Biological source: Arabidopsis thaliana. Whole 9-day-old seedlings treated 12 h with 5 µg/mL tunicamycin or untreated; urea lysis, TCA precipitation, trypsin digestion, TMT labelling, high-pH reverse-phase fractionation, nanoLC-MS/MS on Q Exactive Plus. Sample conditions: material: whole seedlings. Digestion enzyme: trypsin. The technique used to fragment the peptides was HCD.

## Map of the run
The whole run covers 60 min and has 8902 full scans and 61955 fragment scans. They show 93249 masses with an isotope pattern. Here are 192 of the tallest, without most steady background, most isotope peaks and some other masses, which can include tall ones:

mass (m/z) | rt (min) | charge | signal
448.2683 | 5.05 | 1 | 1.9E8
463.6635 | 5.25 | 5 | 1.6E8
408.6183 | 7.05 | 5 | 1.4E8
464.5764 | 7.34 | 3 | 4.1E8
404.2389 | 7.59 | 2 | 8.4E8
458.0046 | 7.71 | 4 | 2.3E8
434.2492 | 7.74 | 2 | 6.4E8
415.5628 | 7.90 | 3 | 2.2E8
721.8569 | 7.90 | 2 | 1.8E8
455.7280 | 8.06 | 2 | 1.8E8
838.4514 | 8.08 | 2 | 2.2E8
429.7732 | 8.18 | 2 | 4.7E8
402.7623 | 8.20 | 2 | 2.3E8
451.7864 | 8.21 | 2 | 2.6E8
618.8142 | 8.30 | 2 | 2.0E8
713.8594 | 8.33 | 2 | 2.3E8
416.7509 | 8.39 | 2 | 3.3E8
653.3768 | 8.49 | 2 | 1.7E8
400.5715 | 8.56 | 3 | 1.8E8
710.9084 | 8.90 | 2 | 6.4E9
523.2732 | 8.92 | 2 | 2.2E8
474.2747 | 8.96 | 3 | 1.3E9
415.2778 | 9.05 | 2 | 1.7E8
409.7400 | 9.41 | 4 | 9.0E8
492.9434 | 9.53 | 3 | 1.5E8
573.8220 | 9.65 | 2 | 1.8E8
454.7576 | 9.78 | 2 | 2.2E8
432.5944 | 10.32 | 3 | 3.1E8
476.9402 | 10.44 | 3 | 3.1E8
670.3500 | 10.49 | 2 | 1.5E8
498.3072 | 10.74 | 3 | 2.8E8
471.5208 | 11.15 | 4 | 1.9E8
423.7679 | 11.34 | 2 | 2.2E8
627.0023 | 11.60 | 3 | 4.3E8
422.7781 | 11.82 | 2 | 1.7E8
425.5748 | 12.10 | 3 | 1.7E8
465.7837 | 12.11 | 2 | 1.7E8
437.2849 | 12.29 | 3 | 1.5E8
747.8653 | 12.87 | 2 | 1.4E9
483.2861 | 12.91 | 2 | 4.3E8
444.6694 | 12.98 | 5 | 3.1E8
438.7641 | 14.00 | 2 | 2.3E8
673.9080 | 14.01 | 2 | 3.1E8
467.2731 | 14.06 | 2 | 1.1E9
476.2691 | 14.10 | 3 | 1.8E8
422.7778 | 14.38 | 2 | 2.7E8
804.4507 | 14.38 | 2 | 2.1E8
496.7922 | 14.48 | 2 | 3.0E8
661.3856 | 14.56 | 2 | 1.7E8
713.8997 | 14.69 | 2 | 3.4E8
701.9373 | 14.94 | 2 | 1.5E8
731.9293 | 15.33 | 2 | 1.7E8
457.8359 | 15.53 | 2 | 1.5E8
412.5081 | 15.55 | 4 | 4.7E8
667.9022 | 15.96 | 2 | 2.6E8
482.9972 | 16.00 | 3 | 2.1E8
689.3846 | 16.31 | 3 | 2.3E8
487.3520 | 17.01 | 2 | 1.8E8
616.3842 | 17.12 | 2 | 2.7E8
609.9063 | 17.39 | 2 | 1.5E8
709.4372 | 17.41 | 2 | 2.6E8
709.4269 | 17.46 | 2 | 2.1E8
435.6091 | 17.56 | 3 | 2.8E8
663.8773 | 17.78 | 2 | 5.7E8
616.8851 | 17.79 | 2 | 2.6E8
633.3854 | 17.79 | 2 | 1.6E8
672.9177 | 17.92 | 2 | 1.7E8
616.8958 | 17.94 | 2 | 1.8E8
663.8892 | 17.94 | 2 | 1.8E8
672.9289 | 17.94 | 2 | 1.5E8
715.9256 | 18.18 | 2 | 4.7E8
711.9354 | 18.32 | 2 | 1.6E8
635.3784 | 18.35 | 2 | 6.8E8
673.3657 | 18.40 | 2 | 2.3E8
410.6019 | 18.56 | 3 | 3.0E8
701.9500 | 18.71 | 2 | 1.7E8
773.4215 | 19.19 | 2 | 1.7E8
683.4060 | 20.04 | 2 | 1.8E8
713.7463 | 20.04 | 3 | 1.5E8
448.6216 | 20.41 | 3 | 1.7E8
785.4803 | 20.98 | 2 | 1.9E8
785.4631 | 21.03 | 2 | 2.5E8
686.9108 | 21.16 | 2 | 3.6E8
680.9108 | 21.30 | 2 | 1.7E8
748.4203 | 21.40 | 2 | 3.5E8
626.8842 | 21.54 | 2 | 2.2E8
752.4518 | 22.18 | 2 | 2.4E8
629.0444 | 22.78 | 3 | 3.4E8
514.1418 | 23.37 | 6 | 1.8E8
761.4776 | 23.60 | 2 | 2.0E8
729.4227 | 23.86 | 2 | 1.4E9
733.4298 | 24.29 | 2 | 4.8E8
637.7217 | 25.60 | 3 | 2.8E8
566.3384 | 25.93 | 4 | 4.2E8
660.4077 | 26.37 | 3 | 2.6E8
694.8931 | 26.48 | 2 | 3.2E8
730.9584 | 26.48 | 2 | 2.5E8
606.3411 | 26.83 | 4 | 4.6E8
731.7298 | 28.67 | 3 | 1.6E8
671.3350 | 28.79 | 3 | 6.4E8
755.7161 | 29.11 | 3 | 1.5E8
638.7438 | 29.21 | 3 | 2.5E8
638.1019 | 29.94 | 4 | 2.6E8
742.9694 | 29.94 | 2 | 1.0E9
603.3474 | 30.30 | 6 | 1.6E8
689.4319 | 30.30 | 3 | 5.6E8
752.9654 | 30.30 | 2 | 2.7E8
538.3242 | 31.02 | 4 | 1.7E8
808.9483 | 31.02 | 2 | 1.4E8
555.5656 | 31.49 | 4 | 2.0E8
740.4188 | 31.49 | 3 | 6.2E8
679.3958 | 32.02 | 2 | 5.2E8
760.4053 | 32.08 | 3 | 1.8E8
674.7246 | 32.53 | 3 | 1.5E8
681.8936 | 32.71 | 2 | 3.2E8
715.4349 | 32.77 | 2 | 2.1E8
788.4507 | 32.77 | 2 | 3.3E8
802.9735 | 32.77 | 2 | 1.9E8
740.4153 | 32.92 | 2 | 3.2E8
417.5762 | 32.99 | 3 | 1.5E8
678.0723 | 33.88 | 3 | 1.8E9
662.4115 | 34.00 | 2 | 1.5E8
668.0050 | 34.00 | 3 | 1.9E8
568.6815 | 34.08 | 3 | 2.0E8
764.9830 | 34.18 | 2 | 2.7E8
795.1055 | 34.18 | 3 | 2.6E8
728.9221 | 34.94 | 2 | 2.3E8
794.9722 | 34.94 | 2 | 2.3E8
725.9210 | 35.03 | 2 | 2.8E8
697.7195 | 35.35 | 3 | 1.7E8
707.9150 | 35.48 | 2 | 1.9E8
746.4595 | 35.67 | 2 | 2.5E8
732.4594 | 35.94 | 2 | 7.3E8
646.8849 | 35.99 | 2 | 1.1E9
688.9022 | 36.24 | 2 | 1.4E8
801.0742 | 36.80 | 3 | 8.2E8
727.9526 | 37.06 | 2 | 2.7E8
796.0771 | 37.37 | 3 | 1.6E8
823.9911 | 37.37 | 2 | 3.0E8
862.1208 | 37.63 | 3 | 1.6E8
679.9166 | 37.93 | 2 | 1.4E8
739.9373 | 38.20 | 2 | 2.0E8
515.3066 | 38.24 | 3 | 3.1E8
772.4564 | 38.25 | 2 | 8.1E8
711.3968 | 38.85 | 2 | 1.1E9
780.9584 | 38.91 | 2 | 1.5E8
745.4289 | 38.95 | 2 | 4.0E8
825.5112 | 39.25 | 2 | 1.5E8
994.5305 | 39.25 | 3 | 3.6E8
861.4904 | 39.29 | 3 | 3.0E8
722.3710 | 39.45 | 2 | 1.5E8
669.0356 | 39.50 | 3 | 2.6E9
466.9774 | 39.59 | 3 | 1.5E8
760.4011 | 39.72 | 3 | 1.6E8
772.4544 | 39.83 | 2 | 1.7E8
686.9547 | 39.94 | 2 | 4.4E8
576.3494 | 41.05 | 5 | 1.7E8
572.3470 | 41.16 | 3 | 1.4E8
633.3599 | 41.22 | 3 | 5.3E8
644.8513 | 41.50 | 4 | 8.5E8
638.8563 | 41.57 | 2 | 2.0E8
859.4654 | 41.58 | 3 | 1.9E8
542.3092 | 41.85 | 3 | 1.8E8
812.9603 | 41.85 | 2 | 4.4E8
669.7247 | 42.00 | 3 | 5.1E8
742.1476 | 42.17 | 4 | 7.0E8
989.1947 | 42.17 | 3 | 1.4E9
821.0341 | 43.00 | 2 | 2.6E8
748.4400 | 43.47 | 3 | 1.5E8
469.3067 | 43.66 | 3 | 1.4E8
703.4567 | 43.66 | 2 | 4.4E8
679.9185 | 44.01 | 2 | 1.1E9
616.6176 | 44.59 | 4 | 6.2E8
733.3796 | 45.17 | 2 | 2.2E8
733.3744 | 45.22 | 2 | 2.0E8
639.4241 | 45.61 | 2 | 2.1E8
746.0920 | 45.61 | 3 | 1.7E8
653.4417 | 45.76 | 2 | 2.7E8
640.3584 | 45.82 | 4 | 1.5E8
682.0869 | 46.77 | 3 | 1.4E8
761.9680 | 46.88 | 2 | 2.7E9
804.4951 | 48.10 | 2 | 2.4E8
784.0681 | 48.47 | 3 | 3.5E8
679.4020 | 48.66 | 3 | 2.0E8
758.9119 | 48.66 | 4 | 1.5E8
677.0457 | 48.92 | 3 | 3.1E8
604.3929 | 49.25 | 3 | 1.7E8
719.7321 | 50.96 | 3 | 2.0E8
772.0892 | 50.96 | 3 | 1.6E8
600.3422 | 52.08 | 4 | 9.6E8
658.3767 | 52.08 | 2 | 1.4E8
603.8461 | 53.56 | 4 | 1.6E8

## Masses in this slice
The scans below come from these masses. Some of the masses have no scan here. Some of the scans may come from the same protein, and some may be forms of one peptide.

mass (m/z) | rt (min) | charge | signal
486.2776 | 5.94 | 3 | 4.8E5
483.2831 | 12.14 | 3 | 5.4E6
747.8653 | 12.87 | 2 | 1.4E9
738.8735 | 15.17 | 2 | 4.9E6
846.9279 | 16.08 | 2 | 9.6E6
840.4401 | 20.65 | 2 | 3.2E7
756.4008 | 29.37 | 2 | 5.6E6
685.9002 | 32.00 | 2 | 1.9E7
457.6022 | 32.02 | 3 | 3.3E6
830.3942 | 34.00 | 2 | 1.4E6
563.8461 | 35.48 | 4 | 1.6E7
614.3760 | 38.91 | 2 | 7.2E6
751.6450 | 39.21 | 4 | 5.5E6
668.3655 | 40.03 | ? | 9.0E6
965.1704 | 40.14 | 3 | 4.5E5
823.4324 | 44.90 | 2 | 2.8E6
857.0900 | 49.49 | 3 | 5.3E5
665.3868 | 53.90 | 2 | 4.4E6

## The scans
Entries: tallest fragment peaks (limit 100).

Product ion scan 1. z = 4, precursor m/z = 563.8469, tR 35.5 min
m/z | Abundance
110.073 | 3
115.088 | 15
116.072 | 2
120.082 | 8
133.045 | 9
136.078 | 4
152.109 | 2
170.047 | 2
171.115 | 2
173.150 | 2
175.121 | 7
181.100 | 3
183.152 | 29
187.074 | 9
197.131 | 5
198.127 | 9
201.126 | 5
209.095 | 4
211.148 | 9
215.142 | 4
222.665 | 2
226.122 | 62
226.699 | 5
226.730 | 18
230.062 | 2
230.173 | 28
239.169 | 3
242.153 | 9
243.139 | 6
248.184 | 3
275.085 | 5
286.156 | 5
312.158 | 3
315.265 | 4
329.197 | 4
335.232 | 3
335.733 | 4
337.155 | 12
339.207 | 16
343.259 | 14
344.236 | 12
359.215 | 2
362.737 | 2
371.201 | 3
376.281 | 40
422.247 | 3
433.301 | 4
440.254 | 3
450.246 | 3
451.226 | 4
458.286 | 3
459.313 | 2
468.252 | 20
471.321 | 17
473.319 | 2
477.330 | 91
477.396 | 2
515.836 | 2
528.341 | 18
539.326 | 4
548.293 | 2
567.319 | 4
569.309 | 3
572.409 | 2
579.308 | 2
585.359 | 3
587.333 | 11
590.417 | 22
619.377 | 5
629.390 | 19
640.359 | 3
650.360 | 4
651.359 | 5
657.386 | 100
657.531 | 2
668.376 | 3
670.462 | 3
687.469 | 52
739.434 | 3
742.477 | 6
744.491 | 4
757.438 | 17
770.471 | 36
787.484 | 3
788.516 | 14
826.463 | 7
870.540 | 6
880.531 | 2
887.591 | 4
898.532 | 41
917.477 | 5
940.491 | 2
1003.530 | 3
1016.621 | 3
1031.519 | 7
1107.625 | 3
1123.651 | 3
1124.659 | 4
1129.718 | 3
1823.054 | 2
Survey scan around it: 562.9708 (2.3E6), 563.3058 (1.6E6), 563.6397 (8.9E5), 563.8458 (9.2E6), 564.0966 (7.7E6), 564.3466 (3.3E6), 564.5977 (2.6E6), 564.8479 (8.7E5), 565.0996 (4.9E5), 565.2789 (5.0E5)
Interpretation: [TMT6plex]-LQGEIQPQLEVTPITK[TMT6plex]
P(correct): 99%
Protein: Enhancer of mRNA-decapping protein 4 (VCS, Q9LTT8) (or a close relative)
Annotation: [(183.152, "internal PI-CO"), (187.074, "internal GE"), (197.131, "internal IT-H2O"), (198.127, "internal QP-CO"), (201.126, "internal VT"), (211.148, "internal PI"), (215.142, "internal IT"), (226.122, "internal QP"), (230.173, "whole tag"), (239.169, "y2++"), (242.153, "internal IQ"), (243.139, "internal EI"), (315.265, "a1"), (335.232, "y4-H2O++"), (339.207, "internal IQP"), (343.259, "b1"), (344.236, "y4++"), (371.201, "internal EIQ"), (376.281, "y1"), (459.313, "y2-H2O"), (468.252, "internal EIQP"), (471.321, "b2"), (477.330, "y2"), (528.341, "b3"), (567.319, "internal PQLEV"), (572.409, "y3-H2O"), (590.417, "y3"), (629.390, "y9++"), (640.359, "b4-NH3"), (657.386, "b4"), (668.376, "internal PQLEVT"), (687.469, "y4"), (742.477, "a5"), (770.471, "b5"), (788.516, "y5"), (870.540, "a6"), (887.591, "y6"), (898.532, "b6"), (1123.651, "b8"), (1124.659, "b8 13C"), (1129.718, "y8")]

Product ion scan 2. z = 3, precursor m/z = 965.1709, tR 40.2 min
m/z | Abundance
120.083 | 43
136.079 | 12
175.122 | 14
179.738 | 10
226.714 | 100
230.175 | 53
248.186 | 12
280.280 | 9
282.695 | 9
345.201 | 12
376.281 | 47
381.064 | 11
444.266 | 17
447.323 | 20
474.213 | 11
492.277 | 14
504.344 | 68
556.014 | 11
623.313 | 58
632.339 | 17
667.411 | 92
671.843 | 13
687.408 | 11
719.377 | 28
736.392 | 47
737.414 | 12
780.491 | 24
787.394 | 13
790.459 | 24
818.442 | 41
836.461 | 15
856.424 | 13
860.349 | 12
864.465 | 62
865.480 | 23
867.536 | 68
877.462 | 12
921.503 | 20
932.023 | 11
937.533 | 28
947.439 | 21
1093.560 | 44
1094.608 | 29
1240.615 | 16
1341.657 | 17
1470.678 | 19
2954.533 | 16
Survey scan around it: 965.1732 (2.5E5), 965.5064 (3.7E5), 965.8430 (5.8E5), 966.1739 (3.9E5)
Interpretation: [TMT6plex]-DFMIQGGDFTEGNGTGGISIYGAK[TMT6plex]
P(correct): 99%
Protein: Peptidyl-prolyl cis-trans isomerase CYP20-3, chloroplastic (CYP20-3, P34791)
Annotation: [(120.083, "F immonium"), (136.079, "Y immonium"), (230.175, "whole tag"), (345.201, "b1"), (376.281, "y1"), (447.323, "y2"), (492.277, "b2"), (504.344, "y3"), (623.313, "b3"), (667.411, "y4"), (736.392, "b4"), (780.491, "y5"), (818.442, "y15-H2O++"), (836.461, "a5"), (864.465, "b5"), (865.480, "b5 13C"), (867.536, "y6"), (921.503, "b6"), (1093.560, "b8"), (1240.615, "b9"), (1341.657, "b10"), (1470.678, "b11")]

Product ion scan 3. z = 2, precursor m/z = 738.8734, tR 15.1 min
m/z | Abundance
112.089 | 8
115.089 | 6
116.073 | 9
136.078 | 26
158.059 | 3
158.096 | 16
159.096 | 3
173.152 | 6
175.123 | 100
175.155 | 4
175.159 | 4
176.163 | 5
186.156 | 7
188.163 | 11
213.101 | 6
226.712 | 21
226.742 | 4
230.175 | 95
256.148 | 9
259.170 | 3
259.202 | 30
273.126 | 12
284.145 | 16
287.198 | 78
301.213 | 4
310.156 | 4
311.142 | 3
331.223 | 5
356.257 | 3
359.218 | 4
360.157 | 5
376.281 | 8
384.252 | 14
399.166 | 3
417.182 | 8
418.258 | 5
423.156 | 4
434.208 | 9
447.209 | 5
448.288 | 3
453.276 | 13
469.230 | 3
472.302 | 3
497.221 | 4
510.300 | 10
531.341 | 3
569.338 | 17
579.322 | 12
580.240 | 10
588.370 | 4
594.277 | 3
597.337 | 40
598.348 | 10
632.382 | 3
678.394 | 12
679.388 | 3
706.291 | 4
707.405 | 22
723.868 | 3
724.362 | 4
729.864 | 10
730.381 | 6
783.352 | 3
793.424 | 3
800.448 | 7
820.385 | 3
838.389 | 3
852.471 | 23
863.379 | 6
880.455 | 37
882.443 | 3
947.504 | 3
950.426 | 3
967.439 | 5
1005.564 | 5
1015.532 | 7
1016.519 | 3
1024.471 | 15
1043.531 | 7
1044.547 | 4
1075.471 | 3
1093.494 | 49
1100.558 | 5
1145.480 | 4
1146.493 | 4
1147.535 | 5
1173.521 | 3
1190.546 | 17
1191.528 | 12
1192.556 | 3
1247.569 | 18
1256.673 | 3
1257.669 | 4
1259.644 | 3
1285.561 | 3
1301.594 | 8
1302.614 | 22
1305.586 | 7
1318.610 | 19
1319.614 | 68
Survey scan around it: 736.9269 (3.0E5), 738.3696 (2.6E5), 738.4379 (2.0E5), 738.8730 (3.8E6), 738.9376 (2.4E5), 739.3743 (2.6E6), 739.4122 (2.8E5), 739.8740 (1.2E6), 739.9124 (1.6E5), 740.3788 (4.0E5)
Interpretation: [TMT6plex]-GPS[Dehydrated]GSPWYGSDR
P(correct): 90%
Protein: Chlorophyll a-b binding protein 2, chloroplastic (LHCB1.1, P0CJ48) (or a close relative)
Annotation: [(112.089, "R-NH3 immonium"), (136.078, "Y immonium"), (158.096, "y1-NH3"), (159.096, "W immonium"), (175.123, "y1"), (230.175, "whole tag"), (256.148, "internal PW-CO"), (259.202, "a1"), (273.126, "y2-NH3"), (284.145, "internal PW"), (287.198, "b1"), (311.142, "internal PS[Dehydrated]GS"), (356.257, "a2"), (360.157, "y3-NH3"), (384.252, "b2"), (417.182, "y4-NH3"), (423.156, "internal YGSD"), (434.208, "y4"), (447.209, "internal PWY"), (453.276, "b3"), (510.300, "b4"), (569.338, "a5"), (579.322, "b5-H2O"), (580.240, "y5-NH3"), (594.277, "internal PS[Dehydrated]GSPW"), (597.337, "b5"), (598.348, "b5 13C"), (706.291, "internal PWYGSD"), (729.864, "precursor-H2O++"), (783.352, "y6"), (863.379, "y7-NH3"), (950.426, "y8-NH3"), (967.439, "y8"), (1015.532, "a8"), (1016.519, "a8 13C"), (1024.471, "y9"), (1043.531, "b8"), (1044.547, "b8 13C"), (1075.471, "y10-H2O"), (1093.494, "y10"), (1100.558, "b9"), (1173.521, "y11-NH3"), (1190.546, "y11"), (1302.614, "b11")]

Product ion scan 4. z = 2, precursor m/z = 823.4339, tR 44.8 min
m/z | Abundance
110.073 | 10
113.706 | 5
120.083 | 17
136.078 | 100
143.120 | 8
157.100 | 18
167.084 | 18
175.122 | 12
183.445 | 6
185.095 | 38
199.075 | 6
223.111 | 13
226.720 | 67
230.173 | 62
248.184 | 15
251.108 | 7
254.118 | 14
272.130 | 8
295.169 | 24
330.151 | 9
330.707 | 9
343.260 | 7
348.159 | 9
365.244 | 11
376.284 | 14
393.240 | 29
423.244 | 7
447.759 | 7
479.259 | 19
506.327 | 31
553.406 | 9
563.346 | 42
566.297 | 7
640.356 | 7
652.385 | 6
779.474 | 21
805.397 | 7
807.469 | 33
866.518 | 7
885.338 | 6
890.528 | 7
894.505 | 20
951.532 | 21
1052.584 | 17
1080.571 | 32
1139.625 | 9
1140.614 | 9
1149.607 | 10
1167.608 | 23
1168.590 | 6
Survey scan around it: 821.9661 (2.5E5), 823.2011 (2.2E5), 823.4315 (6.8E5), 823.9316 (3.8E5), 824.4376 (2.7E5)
Interpretation: [TMT6plex]-YLGPFSGESPSYL
P(correct): 99%
Protein: Chlorophyll a-b binding protein 2, chloroplastic (LHCB1.1, P0CJ48) (or a close relative)
Annotation: [(120.083, "F immonium"), (136.078, "Y immonium"), (157.100, "internal SP-CO"), (167.084, "internal SP-H2O"), (185.095, "internal SP"), (223.111, "internal SY-CO"), (230.173, "whole tag"), (251.108, "internal SY"), (254.118, "internal SPS-H2O"), (272.130, "internal SPS"), (295.169, "y2"), (330.151, "internal PSY-H2O"), (348.159, "internal PSY"), (365.244, "a1"), (393.240, "b1"), (479.259, "y4"), (506.327, "b2"), (563.346, "b3"), (566.297, "y5"), (779.474, "a5"), (807.469, "b5"), (866.518, "a6"), (894.505, "b6"), (951.532, "b7"), (1052.584, "a8"), (1080.571, "b8"), (1139.625, "a9"), (1140.614, "a9 13C"), (1149.607, "b9-H2O"), (1167.608, "b9")]

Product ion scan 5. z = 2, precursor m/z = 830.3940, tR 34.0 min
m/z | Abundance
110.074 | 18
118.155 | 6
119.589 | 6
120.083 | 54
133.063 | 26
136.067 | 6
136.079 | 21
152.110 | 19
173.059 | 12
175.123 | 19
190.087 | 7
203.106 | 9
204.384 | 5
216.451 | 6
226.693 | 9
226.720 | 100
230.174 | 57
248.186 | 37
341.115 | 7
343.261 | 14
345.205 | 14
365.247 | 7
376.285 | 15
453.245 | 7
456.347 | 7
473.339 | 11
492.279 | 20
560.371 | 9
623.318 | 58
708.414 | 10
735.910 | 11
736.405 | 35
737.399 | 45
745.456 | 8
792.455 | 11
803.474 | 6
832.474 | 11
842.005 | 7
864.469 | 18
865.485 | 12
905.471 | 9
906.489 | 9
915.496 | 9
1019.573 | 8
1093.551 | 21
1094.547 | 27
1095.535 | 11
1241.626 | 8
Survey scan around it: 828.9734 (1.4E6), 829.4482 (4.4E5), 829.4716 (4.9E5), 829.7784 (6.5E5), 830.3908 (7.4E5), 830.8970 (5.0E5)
Relative to scan 2, the neutral mass is about 1233.72 Da lighter. The peaks in common include that scan's b1, b2, b3, b4, b5 and b8.
Interpretation: [TMT6plex]-DFMIQGGDFTEGN
P(correct): 99%
Protein: Peptidyl-prolyl cis-trans isomerase CYP20-3, chloroplastic (CYP20-3, P34791)
Annotation: [(120.083, "F immonium"), (133.063, "y1"), (173.059, "y2-NH3"), (190.087, "y2"), (230.174, "whole tag"), (345.205, "b1"), (492.279, "b2"), (623.318, "b3"), (708.414, "a4"), (736.405, "b4"), (864.469, "b5"), (865.485, "b5 13C"), (1093.551, "b8"), (1094.547, "b8 13C"), (1095.535, "b8 13C2")]

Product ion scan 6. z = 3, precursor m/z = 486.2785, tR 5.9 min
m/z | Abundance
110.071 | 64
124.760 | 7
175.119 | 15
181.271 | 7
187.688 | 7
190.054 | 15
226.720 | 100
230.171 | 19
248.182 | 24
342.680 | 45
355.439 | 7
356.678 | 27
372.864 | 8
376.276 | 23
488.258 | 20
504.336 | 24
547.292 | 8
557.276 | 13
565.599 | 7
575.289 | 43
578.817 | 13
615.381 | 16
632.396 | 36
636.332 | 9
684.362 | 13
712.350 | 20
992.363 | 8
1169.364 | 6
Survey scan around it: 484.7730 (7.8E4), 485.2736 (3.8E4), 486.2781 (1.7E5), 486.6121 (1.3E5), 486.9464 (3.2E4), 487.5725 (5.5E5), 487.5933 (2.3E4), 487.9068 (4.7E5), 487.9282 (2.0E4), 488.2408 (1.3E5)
Interpretation: [TMT6plex]-EESHIQQK[TMT6plex]
P(correct): 90%
Protein: ABC transporter D family member 1 (ABCD1, Q94FB9)
Annotation: [(110.071, "H immonium"), (230.171, "whole tag"), (356.678, "b4++"), (376.276, "y1"), (488.258, "b2"), (504.336, "y2"), (547.292, "a3"), (557.276, "b3-H2O"), (575.289, "b3"), (632.396, "y3"), (684.362, "a4"), (712.350, "b4")]

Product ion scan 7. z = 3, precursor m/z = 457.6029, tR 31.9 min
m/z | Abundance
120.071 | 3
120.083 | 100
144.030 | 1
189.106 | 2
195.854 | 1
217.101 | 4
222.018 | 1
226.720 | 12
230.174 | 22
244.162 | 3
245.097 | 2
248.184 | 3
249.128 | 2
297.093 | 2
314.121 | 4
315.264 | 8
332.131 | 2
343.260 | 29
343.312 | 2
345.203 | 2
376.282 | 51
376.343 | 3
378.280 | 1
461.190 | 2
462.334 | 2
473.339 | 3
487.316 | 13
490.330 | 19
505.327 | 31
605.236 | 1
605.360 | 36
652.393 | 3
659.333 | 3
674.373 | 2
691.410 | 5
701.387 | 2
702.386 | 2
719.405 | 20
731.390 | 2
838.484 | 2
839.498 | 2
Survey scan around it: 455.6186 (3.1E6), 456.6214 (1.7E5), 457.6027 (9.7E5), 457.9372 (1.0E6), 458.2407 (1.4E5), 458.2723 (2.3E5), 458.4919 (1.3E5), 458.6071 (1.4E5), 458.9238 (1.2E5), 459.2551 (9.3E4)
Interpretation: [TMT6plex]-LFDNFEK[TMT6plex]
P(correct): 99%
Protein: Photosynthetic NDH subunit of lumenal location 3, chloroplastic (PNSL3, Q9SGH4)
Annotation: [(120.083, "F immonium"), (230.174, "whole tag"), (244.162, "y2-H2O++"), (315.264, "a1"), (343.260, "b1"), (376.282, "y1"), (462.334, "a2"), (487.316, "y2-H2O"), (490.330, "b2"), (505.327, "y2"), (605.360, "b3"), (652.393, "y3"), (691.410, "a4"), (701.387, "b4-H2O"), (719.405, "b4")]

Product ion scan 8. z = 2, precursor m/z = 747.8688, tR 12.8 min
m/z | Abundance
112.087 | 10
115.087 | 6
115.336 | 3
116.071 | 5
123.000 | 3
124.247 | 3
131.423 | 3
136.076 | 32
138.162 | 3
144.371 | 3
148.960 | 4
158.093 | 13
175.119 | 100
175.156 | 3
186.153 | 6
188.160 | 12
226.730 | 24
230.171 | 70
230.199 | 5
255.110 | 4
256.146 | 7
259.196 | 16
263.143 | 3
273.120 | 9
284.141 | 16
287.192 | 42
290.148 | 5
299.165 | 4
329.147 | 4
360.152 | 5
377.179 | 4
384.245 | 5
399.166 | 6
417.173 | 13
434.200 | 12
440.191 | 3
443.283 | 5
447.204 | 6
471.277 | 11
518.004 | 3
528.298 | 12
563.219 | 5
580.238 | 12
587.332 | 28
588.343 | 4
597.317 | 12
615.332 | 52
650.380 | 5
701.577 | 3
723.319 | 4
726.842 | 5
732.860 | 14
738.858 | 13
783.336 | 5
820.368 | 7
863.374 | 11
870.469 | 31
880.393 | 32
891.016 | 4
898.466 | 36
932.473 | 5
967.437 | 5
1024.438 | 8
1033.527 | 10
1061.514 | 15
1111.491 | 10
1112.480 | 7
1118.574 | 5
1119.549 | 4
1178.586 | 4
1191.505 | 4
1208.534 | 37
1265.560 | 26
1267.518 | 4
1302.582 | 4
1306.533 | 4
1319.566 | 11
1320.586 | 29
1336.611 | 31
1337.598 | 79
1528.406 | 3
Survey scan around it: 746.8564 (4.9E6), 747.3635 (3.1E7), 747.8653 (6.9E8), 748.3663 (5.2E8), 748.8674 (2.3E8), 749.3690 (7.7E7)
Compared with scan 3, this peptide measures about 17.99 Da heavier. Recurring here: that scan's b1, b2, y1, y4, y6 and y8. Moved by the same mass: that scan's b3 to 471.277, b4 to 528.298, b5 to 615.332, b8 to 1061.514, b11 to 1320.586.
Interpretation: [TMT6plex]-GPSGSPWYGSDR
P(correct): 99%
Protein: Chlorophyll a-b binding protein 2, chloroplastic (LHCB1.1, P0CJ48) (or a close relative)
Annotation: [(112.087, "R-NH3 immonium"), (136.076, "Y immonium"), (158.093, "y1-NH3"), (175.119, "y1"), (230.171, "whole tag"), (256.146, "internal PW-CO"), (259.196, "a1"), (273.120, "y2-NH3"), (284.141, "internal PW"), (287.192, "b1"), (290.148, "y2"), (329.147, "internal PSGS"), (360.152, "y3-NH3"), (377.179, "y3"), (384.245, "b2"), (417.173, "y4-NH3"), (434.200, "y4"), (443.283, "a3"), (447.204, "internal PWY"), (471.277, "b3"), (528.298, "b4"), (580.238, "y5-NH3"), (587.332, "a5"), (588.343, "a5 13C"), (597.317, "b5-H2O"), (615.332, "b5"), (738.858, "precursor-H2O++"), (783.336, "y6"), (863.374, "y7-NH3"), (870.469, "a7"), (880.393, "y7"), (898.466, "b7"), (967.437, "y8"), (1024.438, "y9"), (1033.527, "a8"), (1061.514, "b8"), (1111.491, "y10"), (1112.480, "y10 13C"), (1191.505, "y11-NH3"), (1208.534, "y11"), (1302.582, "b11-H2O"), (1320.586, "b11")]

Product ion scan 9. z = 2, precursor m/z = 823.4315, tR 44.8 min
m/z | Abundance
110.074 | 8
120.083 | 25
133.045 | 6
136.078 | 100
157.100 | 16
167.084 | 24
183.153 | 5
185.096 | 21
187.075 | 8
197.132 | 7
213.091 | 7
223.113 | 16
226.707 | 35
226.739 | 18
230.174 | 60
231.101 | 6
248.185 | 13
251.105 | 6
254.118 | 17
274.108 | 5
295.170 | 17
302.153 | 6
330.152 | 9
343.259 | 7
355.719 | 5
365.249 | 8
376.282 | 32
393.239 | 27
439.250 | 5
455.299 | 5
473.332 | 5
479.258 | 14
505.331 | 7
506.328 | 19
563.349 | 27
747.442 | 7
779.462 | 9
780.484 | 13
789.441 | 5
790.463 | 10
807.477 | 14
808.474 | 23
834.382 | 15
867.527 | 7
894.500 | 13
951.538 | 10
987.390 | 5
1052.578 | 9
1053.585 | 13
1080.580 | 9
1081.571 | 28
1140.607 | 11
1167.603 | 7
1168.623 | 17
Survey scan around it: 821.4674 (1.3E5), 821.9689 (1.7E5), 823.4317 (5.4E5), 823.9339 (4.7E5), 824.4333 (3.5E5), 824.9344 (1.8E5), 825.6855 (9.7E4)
The same precursor as scan 4 and at about the same time. Shared peaks include scan 4's b3, b5, b6, b7, b8, b9, y2 and y4.
Interpretation: [TMT6plex]-YLGPFSGESPSYL
P(correct): 99%
Protein: Chlorophyll a-b binding protein 2, chloroplastic (LHCB1.1, P0CJ48) (or a close relative)
Annotation: [(120.083, "F immonium"), (136.078, "Y immonium"), (230.174, "whole tag"), (274.108, "internal SGE"), (295.170, "y2"), (302.153, "internal GPF"), (365.249, "a1"), (393.239, "b1"), (479.258, "y4"), (506.328, "b2"), (563.349, "b3"), (807.477, "b5"), (894.500, "b6"), (951.538, "b7"), (1052.578, "a8"), (1080.580, "b8"), (1167.603, "b9")]

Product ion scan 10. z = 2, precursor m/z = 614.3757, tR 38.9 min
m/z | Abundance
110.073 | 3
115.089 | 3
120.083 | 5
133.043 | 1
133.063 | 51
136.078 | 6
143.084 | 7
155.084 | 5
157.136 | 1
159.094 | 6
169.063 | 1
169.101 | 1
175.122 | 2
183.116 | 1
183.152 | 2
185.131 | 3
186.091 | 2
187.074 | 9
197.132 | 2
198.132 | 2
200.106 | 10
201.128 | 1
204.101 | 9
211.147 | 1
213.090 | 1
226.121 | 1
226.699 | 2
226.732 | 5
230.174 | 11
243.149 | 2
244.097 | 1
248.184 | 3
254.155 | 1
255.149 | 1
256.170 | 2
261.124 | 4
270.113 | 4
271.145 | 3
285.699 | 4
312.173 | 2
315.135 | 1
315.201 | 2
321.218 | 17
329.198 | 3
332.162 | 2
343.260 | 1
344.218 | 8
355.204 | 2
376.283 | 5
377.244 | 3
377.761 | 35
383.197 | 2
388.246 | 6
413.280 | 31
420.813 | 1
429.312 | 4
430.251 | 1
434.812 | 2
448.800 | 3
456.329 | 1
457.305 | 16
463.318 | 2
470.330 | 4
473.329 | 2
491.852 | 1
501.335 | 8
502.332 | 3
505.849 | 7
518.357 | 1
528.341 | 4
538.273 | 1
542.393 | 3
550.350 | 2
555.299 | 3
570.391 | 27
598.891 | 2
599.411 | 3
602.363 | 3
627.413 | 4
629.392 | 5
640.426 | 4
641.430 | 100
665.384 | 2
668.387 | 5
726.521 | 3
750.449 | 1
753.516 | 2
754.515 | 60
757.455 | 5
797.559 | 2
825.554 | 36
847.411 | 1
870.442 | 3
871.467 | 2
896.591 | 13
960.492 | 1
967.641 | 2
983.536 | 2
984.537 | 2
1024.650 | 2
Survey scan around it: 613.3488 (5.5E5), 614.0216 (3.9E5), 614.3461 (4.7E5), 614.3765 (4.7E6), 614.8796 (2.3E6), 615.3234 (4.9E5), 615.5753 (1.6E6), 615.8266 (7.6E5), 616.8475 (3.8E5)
Interpretation: [TMT6plex]-NLLALAAAGAN
P(correct): 99%
Protein: Enhancer of mRNA-decapping protein 4 (VCS, Q9LTT8)
Annotation: [(115.089, "internal AA-CO"), (133.063, "y1"), (143.084, "internal AA"), (157.136, "internal LA-CO"), (185.131, "internal LA"), (186.091, "y2-H2O"), (187.074, "y2-NH3"), (200.106, "internal AAG"), (204.101, "y2"), (230.174, "whole tag"), (244.097, "y3-NH3"), (256.170, "internal ALA"), (261.124, "y3"), (271.145, "internal AAAG"), (315.135, "y4-NH3"), (332.162, "y4"), (344.218, "b1"), (429.312, "a2"), (457.305, "b2"), (542.393, "a3"), (570.391, "b3"), (641.430, "b4"), (726.521, "a5"), (754.515, "b5"), (797.559, "a6"), (825.554, "b6"), (896.591, "b7"), (1024.650, "b9")]

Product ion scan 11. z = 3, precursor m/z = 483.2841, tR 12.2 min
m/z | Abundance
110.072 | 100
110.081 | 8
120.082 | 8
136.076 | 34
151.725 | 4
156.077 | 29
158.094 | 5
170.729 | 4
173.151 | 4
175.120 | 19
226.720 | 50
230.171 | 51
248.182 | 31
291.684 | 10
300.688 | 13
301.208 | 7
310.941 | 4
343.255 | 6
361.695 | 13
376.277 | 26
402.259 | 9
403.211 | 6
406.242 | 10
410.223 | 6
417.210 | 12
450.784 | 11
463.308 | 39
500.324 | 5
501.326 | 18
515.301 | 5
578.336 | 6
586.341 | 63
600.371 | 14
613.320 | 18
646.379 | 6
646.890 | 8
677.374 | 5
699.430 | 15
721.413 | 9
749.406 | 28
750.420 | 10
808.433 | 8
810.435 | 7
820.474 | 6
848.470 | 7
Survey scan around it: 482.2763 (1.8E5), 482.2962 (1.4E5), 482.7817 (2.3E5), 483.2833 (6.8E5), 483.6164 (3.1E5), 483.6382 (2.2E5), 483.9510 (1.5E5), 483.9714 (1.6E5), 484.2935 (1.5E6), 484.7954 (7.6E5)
Interpretation: [TMT6plex]-AVADYVHSK[TMT6plex]
P(correct): 99%
Protein: Alpha-galactosidase 1 (AGAL1, Q9FT97)
Annotation: [(110.072, "H immonium"), (136.076, "Y immonium"), (230.171, "whole tag"), (291.684, "y3-H2O++"), (300.688, "y3++"), (301.208, "b1"), (376.277, "y1"), (463.308, "y2"), (586.341, "b4"), (600.371, "y3"), (699.430, "y4"), (721.413, "a5"), (749.406, "b5"), (750.420, "b5 13C"), (820.474, "a6"), (848.470, "b6")]

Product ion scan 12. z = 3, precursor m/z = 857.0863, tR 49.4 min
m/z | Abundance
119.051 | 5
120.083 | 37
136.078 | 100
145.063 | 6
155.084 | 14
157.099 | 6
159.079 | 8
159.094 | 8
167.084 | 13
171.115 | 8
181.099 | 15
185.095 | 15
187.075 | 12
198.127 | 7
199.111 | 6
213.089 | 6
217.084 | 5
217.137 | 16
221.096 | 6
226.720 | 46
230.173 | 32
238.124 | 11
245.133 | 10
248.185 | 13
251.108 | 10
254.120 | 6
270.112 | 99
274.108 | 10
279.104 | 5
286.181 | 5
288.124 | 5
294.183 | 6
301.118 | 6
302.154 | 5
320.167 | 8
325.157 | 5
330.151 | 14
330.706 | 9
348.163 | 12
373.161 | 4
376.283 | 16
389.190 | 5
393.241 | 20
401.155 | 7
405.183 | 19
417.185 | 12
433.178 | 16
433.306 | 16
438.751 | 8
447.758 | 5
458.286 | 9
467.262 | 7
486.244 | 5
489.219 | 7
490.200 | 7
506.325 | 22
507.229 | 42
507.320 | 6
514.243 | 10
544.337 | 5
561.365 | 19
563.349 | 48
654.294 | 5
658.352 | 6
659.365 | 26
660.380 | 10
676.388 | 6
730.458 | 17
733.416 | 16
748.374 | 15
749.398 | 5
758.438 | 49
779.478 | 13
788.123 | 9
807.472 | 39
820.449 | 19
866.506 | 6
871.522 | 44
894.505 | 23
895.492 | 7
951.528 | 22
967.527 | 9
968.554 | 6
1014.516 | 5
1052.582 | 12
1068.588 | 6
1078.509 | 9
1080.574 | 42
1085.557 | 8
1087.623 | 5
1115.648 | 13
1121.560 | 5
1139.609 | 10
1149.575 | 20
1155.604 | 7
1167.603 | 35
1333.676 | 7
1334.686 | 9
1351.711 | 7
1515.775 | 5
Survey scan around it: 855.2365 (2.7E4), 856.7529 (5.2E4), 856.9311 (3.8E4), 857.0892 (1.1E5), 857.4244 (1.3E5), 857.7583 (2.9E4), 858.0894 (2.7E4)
Relative to scan 4, the neutral mass is about 923.38 Da heavier. The peaks in common include that scan's b1, b2, b3, b5, b6, b7, b8 and b9.
Interpretation: [TMT6plex]-YLGPFSGESPSYLTGEFPGDYG
P(correct): 90%
Protein: Chlorophyll a-b binding protein 2, chloroplastic (LHCB1.1, P0CJ48) (or a close relative)
Annotation: [(120.083, "F immonium"), (136.078, "Y immonium"), (221.096, "y2-H2O"), (230.173, "whole tag"), (270.112, "internal PGD"), (274.108, "internal SGE"), (288.124, "internal TGE"), (302.154, "internal GPF"), (330.151, "internal PSY-H2O"), (348.163, "internal PSY"), (389.190, "internal GPFS"), (393.241, "b1"), (417.185, "internal FPGD"), (433.178, "internal PGDY"), (490.200, "y5-H2O"), (506.325, "b2"), (507.320, "b2 13C"), (563.349, "b3"), (779.478, "a5"), (807.472, "b5"), (866.506, "a6"), (894.505, "b6"), (951.528, "b7"), (1052.582, "a8"), (1080.574, "b8"), (1139.609, "a9"), (1167.603, "b9"), (1333.676, "b11-H2O"), (1334.686, "b11-H2O 13C")]

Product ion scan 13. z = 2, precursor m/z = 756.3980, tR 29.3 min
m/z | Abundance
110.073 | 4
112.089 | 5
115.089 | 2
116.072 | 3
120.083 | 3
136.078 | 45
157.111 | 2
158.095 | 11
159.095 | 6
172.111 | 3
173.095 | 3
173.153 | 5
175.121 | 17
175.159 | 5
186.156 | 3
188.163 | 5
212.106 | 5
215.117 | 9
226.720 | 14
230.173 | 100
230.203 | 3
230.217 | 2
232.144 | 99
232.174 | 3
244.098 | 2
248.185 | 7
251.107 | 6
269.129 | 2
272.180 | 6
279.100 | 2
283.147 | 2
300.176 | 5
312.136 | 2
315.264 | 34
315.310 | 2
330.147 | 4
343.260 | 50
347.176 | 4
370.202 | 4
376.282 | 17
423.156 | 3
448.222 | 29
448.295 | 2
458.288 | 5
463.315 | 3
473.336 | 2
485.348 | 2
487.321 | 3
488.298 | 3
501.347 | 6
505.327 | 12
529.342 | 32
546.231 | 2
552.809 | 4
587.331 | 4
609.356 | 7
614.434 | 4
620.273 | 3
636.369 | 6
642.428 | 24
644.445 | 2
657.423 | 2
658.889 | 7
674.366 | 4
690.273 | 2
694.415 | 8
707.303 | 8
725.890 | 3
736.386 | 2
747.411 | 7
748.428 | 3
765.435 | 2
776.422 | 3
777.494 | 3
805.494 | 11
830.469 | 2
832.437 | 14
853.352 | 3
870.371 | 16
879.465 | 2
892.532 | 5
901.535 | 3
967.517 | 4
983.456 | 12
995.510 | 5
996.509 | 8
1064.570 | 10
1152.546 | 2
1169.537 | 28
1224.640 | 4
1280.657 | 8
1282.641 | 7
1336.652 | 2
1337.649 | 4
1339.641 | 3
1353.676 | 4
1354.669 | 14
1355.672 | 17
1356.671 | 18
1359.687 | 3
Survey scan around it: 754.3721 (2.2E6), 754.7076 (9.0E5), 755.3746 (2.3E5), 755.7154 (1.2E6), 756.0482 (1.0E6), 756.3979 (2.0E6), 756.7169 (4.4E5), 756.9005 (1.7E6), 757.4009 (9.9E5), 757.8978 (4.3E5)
Interpretation: [TMT6plex]-IWIYSGDTDGR
P(correct): 99%
Protein: Serine carboxypeptidase-like 35 (SCPL35, Q9LEY1)
Annotation: [(112.089, "R-NH3 immonium"), (136.078, "Y immonium"), (157.111, "y1-H2O"), (158.095, "y1-NH3"), (159.095, "W immonium"), (175.121, "y1"), (215.117, "y2-NH3"), (230.173, "whole tag"), (232.144, "y2"), (251.107, "internal YS"), (272.180, "internal WI-CO"), (300.176, "internal WI"), (315.264, "a1"), (330.147, "y3-NH3"), (343.260, "b1"), (347.176, "y3"), (423.156, "internal YSGD"), (448.222, "y4"), (501.347, "a2"), (529.342, "b2"), (614.434, "a3"), (620.273, "y6"), (642.428, "b3"), (690.273, "y7-NH3"), (707.303, "y7"), (777.494, "a4"), (805.494, "b4"), (853.352, "y8-NH3"), (870.371, "y8"), (892.532, "b5"), (983.456, "y9"), (1064.570, "b7"), (1169.537, "y10"), (1280.657, "b9")]
Further peaks fit a co-eluting peptide: [TMT6plex]-LDESTGYIDYDQMEK[TMT6plex] (3+, m/z 755.72): y1 376.282, b2 458.288, y2 505.327, b3 587.331, y3 636.369, b4 674.366, b6 832.437, y5 879.465, b7 995.510

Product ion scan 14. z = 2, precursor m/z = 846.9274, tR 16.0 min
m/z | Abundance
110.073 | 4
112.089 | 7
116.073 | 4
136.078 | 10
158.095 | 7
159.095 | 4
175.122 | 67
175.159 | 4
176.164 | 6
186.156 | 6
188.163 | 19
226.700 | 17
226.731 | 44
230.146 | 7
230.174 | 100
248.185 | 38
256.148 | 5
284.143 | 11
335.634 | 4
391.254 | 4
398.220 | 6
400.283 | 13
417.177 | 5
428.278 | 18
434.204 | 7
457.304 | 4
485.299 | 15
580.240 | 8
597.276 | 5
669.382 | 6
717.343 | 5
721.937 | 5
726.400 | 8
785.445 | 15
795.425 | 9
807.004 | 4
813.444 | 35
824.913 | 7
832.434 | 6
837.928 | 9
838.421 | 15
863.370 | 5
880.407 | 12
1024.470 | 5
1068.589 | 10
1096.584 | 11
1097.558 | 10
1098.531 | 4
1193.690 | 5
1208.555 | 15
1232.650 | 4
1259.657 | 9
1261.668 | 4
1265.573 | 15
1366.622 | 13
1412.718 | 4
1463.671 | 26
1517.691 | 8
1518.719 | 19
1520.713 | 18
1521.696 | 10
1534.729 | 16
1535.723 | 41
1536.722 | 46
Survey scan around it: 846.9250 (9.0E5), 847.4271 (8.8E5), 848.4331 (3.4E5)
Against scan 8, this peptide measures about 198.12 Da heavier. The peaks in common include that scan's y1, y4, y7 and y11. Moved by the same mass: scan 8's b1 to 485.299 (b3 here), b3 to 669.382 (b5 here), b4 to 726.400 (b6 here), b5 to 813.444 (b7 here), b7 to 1096.584 (b9 here).
Interpretation: [TMT6plex]-PTGPSGSPWYGSDR
P(correct): 99%
Protein: a variant or close relative of Chlorophyll a-b binding protein 2, chloroplastic (LHCB1.1, P0CJ48)
Annotation: [(112.089, "R-NH3 immonium"), (136.078, "Y immonium"), (158.095, "y1-NH3"), (159.095, "W immonium"), (175.122, "y1"), (230.174, "whole tag"), (400.283, "a2"), (417.177, "y4-NH3"), (428.278, "b2"), (434.204, "y4"), (457.304, "a3"), (485.299, "b3"), (580.240, "y5-NH3"), (597.276, "y5"), (669.382, "b5"), (726.400, "b6"), (785.445, "a7"), (795.425, "b7-H2O"), (813.444, "b7"), (837.928, "precursor-H2O++"), (838.421, "precursor-NH3++"), (863.370, "y7-NH3"), (880.407, "y7"), (1024.470, "y9"), (1068.589, "a9"), (1096.584, "b9"), (1208.555, "y11"), (1259.657, "b10"), (1265.573, "y12"), (1366.622, "y13"), (1518.719, "b13")]

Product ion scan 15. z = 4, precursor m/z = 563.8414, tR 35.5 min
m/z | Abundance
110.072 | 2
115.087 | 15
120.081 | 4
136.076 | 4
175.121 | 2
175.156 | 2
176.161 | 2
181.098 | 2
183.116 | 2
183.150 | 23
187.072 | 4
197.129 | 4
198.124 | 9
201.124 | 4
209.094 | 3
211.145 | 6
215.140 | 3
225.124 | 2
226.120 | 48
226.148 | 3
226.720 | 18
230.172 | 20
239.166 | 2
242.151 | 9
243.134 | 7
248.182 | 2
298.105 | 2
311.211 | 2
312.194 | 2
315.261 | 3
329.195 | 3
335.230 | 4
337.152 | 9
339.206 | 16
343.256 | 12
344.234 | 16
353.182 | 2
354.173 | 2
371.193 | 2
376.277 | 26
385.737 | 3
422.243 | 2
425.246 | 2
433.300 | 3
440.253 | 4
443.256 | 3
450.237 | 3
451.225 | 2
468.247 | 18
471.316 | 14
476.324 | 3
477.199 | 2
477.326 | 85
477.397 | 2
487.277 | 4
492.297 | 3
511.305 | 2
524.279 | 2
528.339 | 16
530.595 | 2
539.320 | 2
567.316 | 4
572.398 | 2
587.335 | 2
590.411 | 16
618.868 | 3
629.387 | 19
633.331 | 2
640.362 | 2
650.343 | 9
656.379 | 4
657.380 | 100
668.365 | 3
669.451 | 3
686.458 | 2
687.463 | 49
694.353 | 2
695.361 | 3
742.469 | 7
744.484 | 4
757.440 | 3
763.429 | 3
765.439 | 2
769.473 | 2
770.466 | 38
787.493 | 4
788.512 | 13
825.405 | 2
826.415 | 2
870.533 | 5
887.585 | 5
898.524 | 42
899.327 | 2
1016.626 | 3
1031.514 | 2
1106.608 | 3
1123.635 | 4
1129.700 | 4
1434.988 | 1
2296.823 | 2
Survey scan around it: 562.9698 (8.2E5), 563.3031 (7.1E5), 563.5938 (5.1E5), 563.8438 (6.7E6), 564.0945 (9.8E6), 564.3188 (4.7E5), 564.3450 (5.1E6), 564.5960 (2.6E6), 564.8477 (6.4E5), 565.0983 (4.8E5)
Same precursor as scan 1 and at about the same time. Recurring here: scan 1's y2++, y3, y4, y4++, y5, y6, y8 and y9++.
Interpretation: [TMT6plex]-LQGEIQPQLEVTPITK[TMT6plex]
P(correct): 99%
Protein: Enhancer of mRNA-decapping protein 4 (VCS, Q9LTT8) (or a close relative)
Annotation: [(183.116, "internal VT-H2O"), (183.150, "internal PI-CO"), (187.072, "internal GE"), (197.129, "internal IT-H2O"), (198.124, "internal QP-CO"), (201.124, "internal VT"), (211.145, "internal PI"), (215.140, "internal IT"), (225.124, "internal EI-H2O"), (226.120, "internal QP"), (230.172, "whole tag"), (239.166, "y2++"), (242.151, "internal IQ"), (243.134, "internal EI"), (312.194, "internal TPI"), (315.261, "a1"), (335.230, "y4-H2O++"), (339.206, "internal IQP"), (343.256, "b1"), (344.234, "y4++"), (353.182, "internal EIQ-H2O"), (371.193, "internal EIQ"), (376.277, "y1"), (443.256, "internal LEVT"), (468.247, "internal EIQP"), (471.316, "b2"), (477.326, "y2"), (511.305, "b3-NH3"), (528.339, "b3"), (567.316, "internal PQLEV"), (572.398, "y3-H2O"), (590.411, "y3"), (629.387, "y9++"), (657.380, "b4"), (668.365, "internal PQLEVT"), (669.451, "y4-H2O"), (687.463, "y4"), (742.469, "a5"), (770.466, "b5"), (788.512, "y5"), (870.533, "a6"), (887.585, "y6"), (898.524, "b6"), (1016.626, "y7"), (1106.608, "b8-NH3"), (1123.635, "b8"), (1129.700, "y8")]

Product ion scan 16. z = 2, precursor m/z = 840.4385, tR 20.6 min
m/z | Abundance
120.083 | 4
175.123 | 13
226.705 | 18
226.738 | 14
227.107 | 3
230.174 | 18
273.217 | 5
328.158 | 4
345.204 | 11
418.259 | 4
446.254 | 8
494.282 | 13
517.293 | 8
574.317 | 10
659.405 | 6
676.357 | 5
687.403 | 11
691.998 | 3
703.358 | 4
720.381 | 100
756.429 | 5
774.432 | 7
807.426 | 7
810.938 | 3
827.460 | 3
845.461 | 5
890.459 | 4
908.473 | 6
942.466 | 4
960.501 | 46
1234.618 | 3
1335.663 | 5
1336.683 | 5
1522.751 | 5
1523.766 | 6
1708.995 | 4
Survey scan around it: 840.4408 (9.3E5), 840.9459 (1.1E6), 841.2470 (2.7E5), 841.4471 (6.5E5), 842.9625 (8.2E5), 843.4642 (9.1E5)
Interpretation: [TMT6plex]-DTAGLSADPETFAR
P(correct): 99%
Protein: Chlorophyll a-b binding protein 2, chloroplastic (LHCB1.1, P0CJ48) (or a close relative)
Annotation: [(120.083, "F immonium"), (175.123, "y1"), (227.107, "internal PE"), (230.174, "whole tag"), (328.158, "internal PET"), (345.204, "b1"), (418.259, "a2"), (446.254, "b2"), (494.282, "y4"), (517.293, "b3"), (574.317, "b4"), (659.405, "a5"), (687.403, "b5"), (703.358, "y6-NH3"), (720.381, "y6"), (756.429, "b6-H2O"), (774.432, "b6"), (827.460, "b7-H2O"), (845.461, "b7"), (960.501, "b8"), (1234.618, "y12"), (1335.663, "y13"), (1336.683, "y13 13C")]

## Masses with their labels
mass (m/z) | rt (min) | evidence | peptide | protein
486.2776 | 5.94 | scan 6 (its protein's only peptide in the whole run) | [TMT6plex]-EESHIQQK[TMT6plex] | ABCD1 (rests on one peptide)
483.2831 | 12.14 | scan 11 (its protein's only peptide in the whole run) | [TMT6plex]-AVADYVHSK[TMT6plex] | AGAL1 (rests on one peptide)
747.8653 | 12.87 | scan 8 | [TMT6plex]-GPSGSPWYGSDR | LHCB1.1 (or a close relative)
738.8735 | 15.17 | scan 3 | [TMT6plex]-GPS[Dehydrated]GSPWYGSDR | LHCB1.1 (or a close relative)
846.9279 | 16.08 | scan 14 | [TMT6plex]-PTGPSGSPWYGSDR | a variant or close relative of LHCB1.1
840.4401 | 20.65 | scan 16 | [TMT6plex]-DTAGLSADPETFAR | LHCB1.1 (or a close relative)
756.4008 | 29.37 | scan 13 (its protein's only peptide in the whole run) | [TMT6plex]-IWIYSGDTDGR | SCPL35 (rests on one peptide)
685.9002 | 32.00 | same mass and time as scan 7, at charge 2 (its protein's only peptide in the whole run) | [TMT6plex]-LFDNFEK[TMT6plex] | PNSL3 (rests on one peptide)
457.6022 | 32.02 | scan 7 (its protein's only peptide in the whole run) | [TMT6plex]-LFDNFEK[TMT6plex] | PNSL3 (rests on one peptide)
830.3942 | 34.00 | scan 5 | [TMT6plex]-DFMIQGGDFTEGN | CYP20-3
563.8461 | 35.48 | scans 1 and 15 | [TMT6plex]-LQGEIQPQLEVTPITK[TMT6plex] | VCS (or a close relative)
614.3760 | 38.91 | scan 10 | [TMT6plex]-NLLALAAAGAN | VCS
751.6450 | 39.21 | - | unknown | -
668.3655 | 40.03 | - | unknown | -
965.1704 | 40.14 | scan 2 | [TMT6plex]-DFMIQGGDFTEGNGTGGISIYGAK[TMT6plex] | CYP20-3
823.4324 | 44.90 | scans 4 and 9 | [TMT6plex]-YLGPFSGESPSYL | LHCB1.1 (or a close relative)
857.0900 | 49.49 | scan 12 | [TMT6plex]-YLGPFSGESPSYLTGEFPGDYG | LHCB1.1 (or a close relative)
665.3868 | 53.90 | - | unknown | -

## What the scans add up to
- Scans 1, 10 and 15: 2 peptides of Enhancer of mRNA-decapping protein 4 (VCS, Q9LTT8). These scans cover residues 176-191 and 1171-1181 of its 1344 residues. 1 of the peptides could also come from a close relative.
- Scans 2 and 5: 2 peptides of Peptidyl-prolyl cis-trans isomerase CYP20-3, chloroplastic (CYP20-3, P34791). These scans cover residues 150-173 of its 260 residues.
- Scans 3, 4, 8, 9, 12, 14 and 16: 5 peptides of Chlorophyll a-b binding protein 2, chloroplastic (LHCB1.1, P0CJ48) or of its close relatives.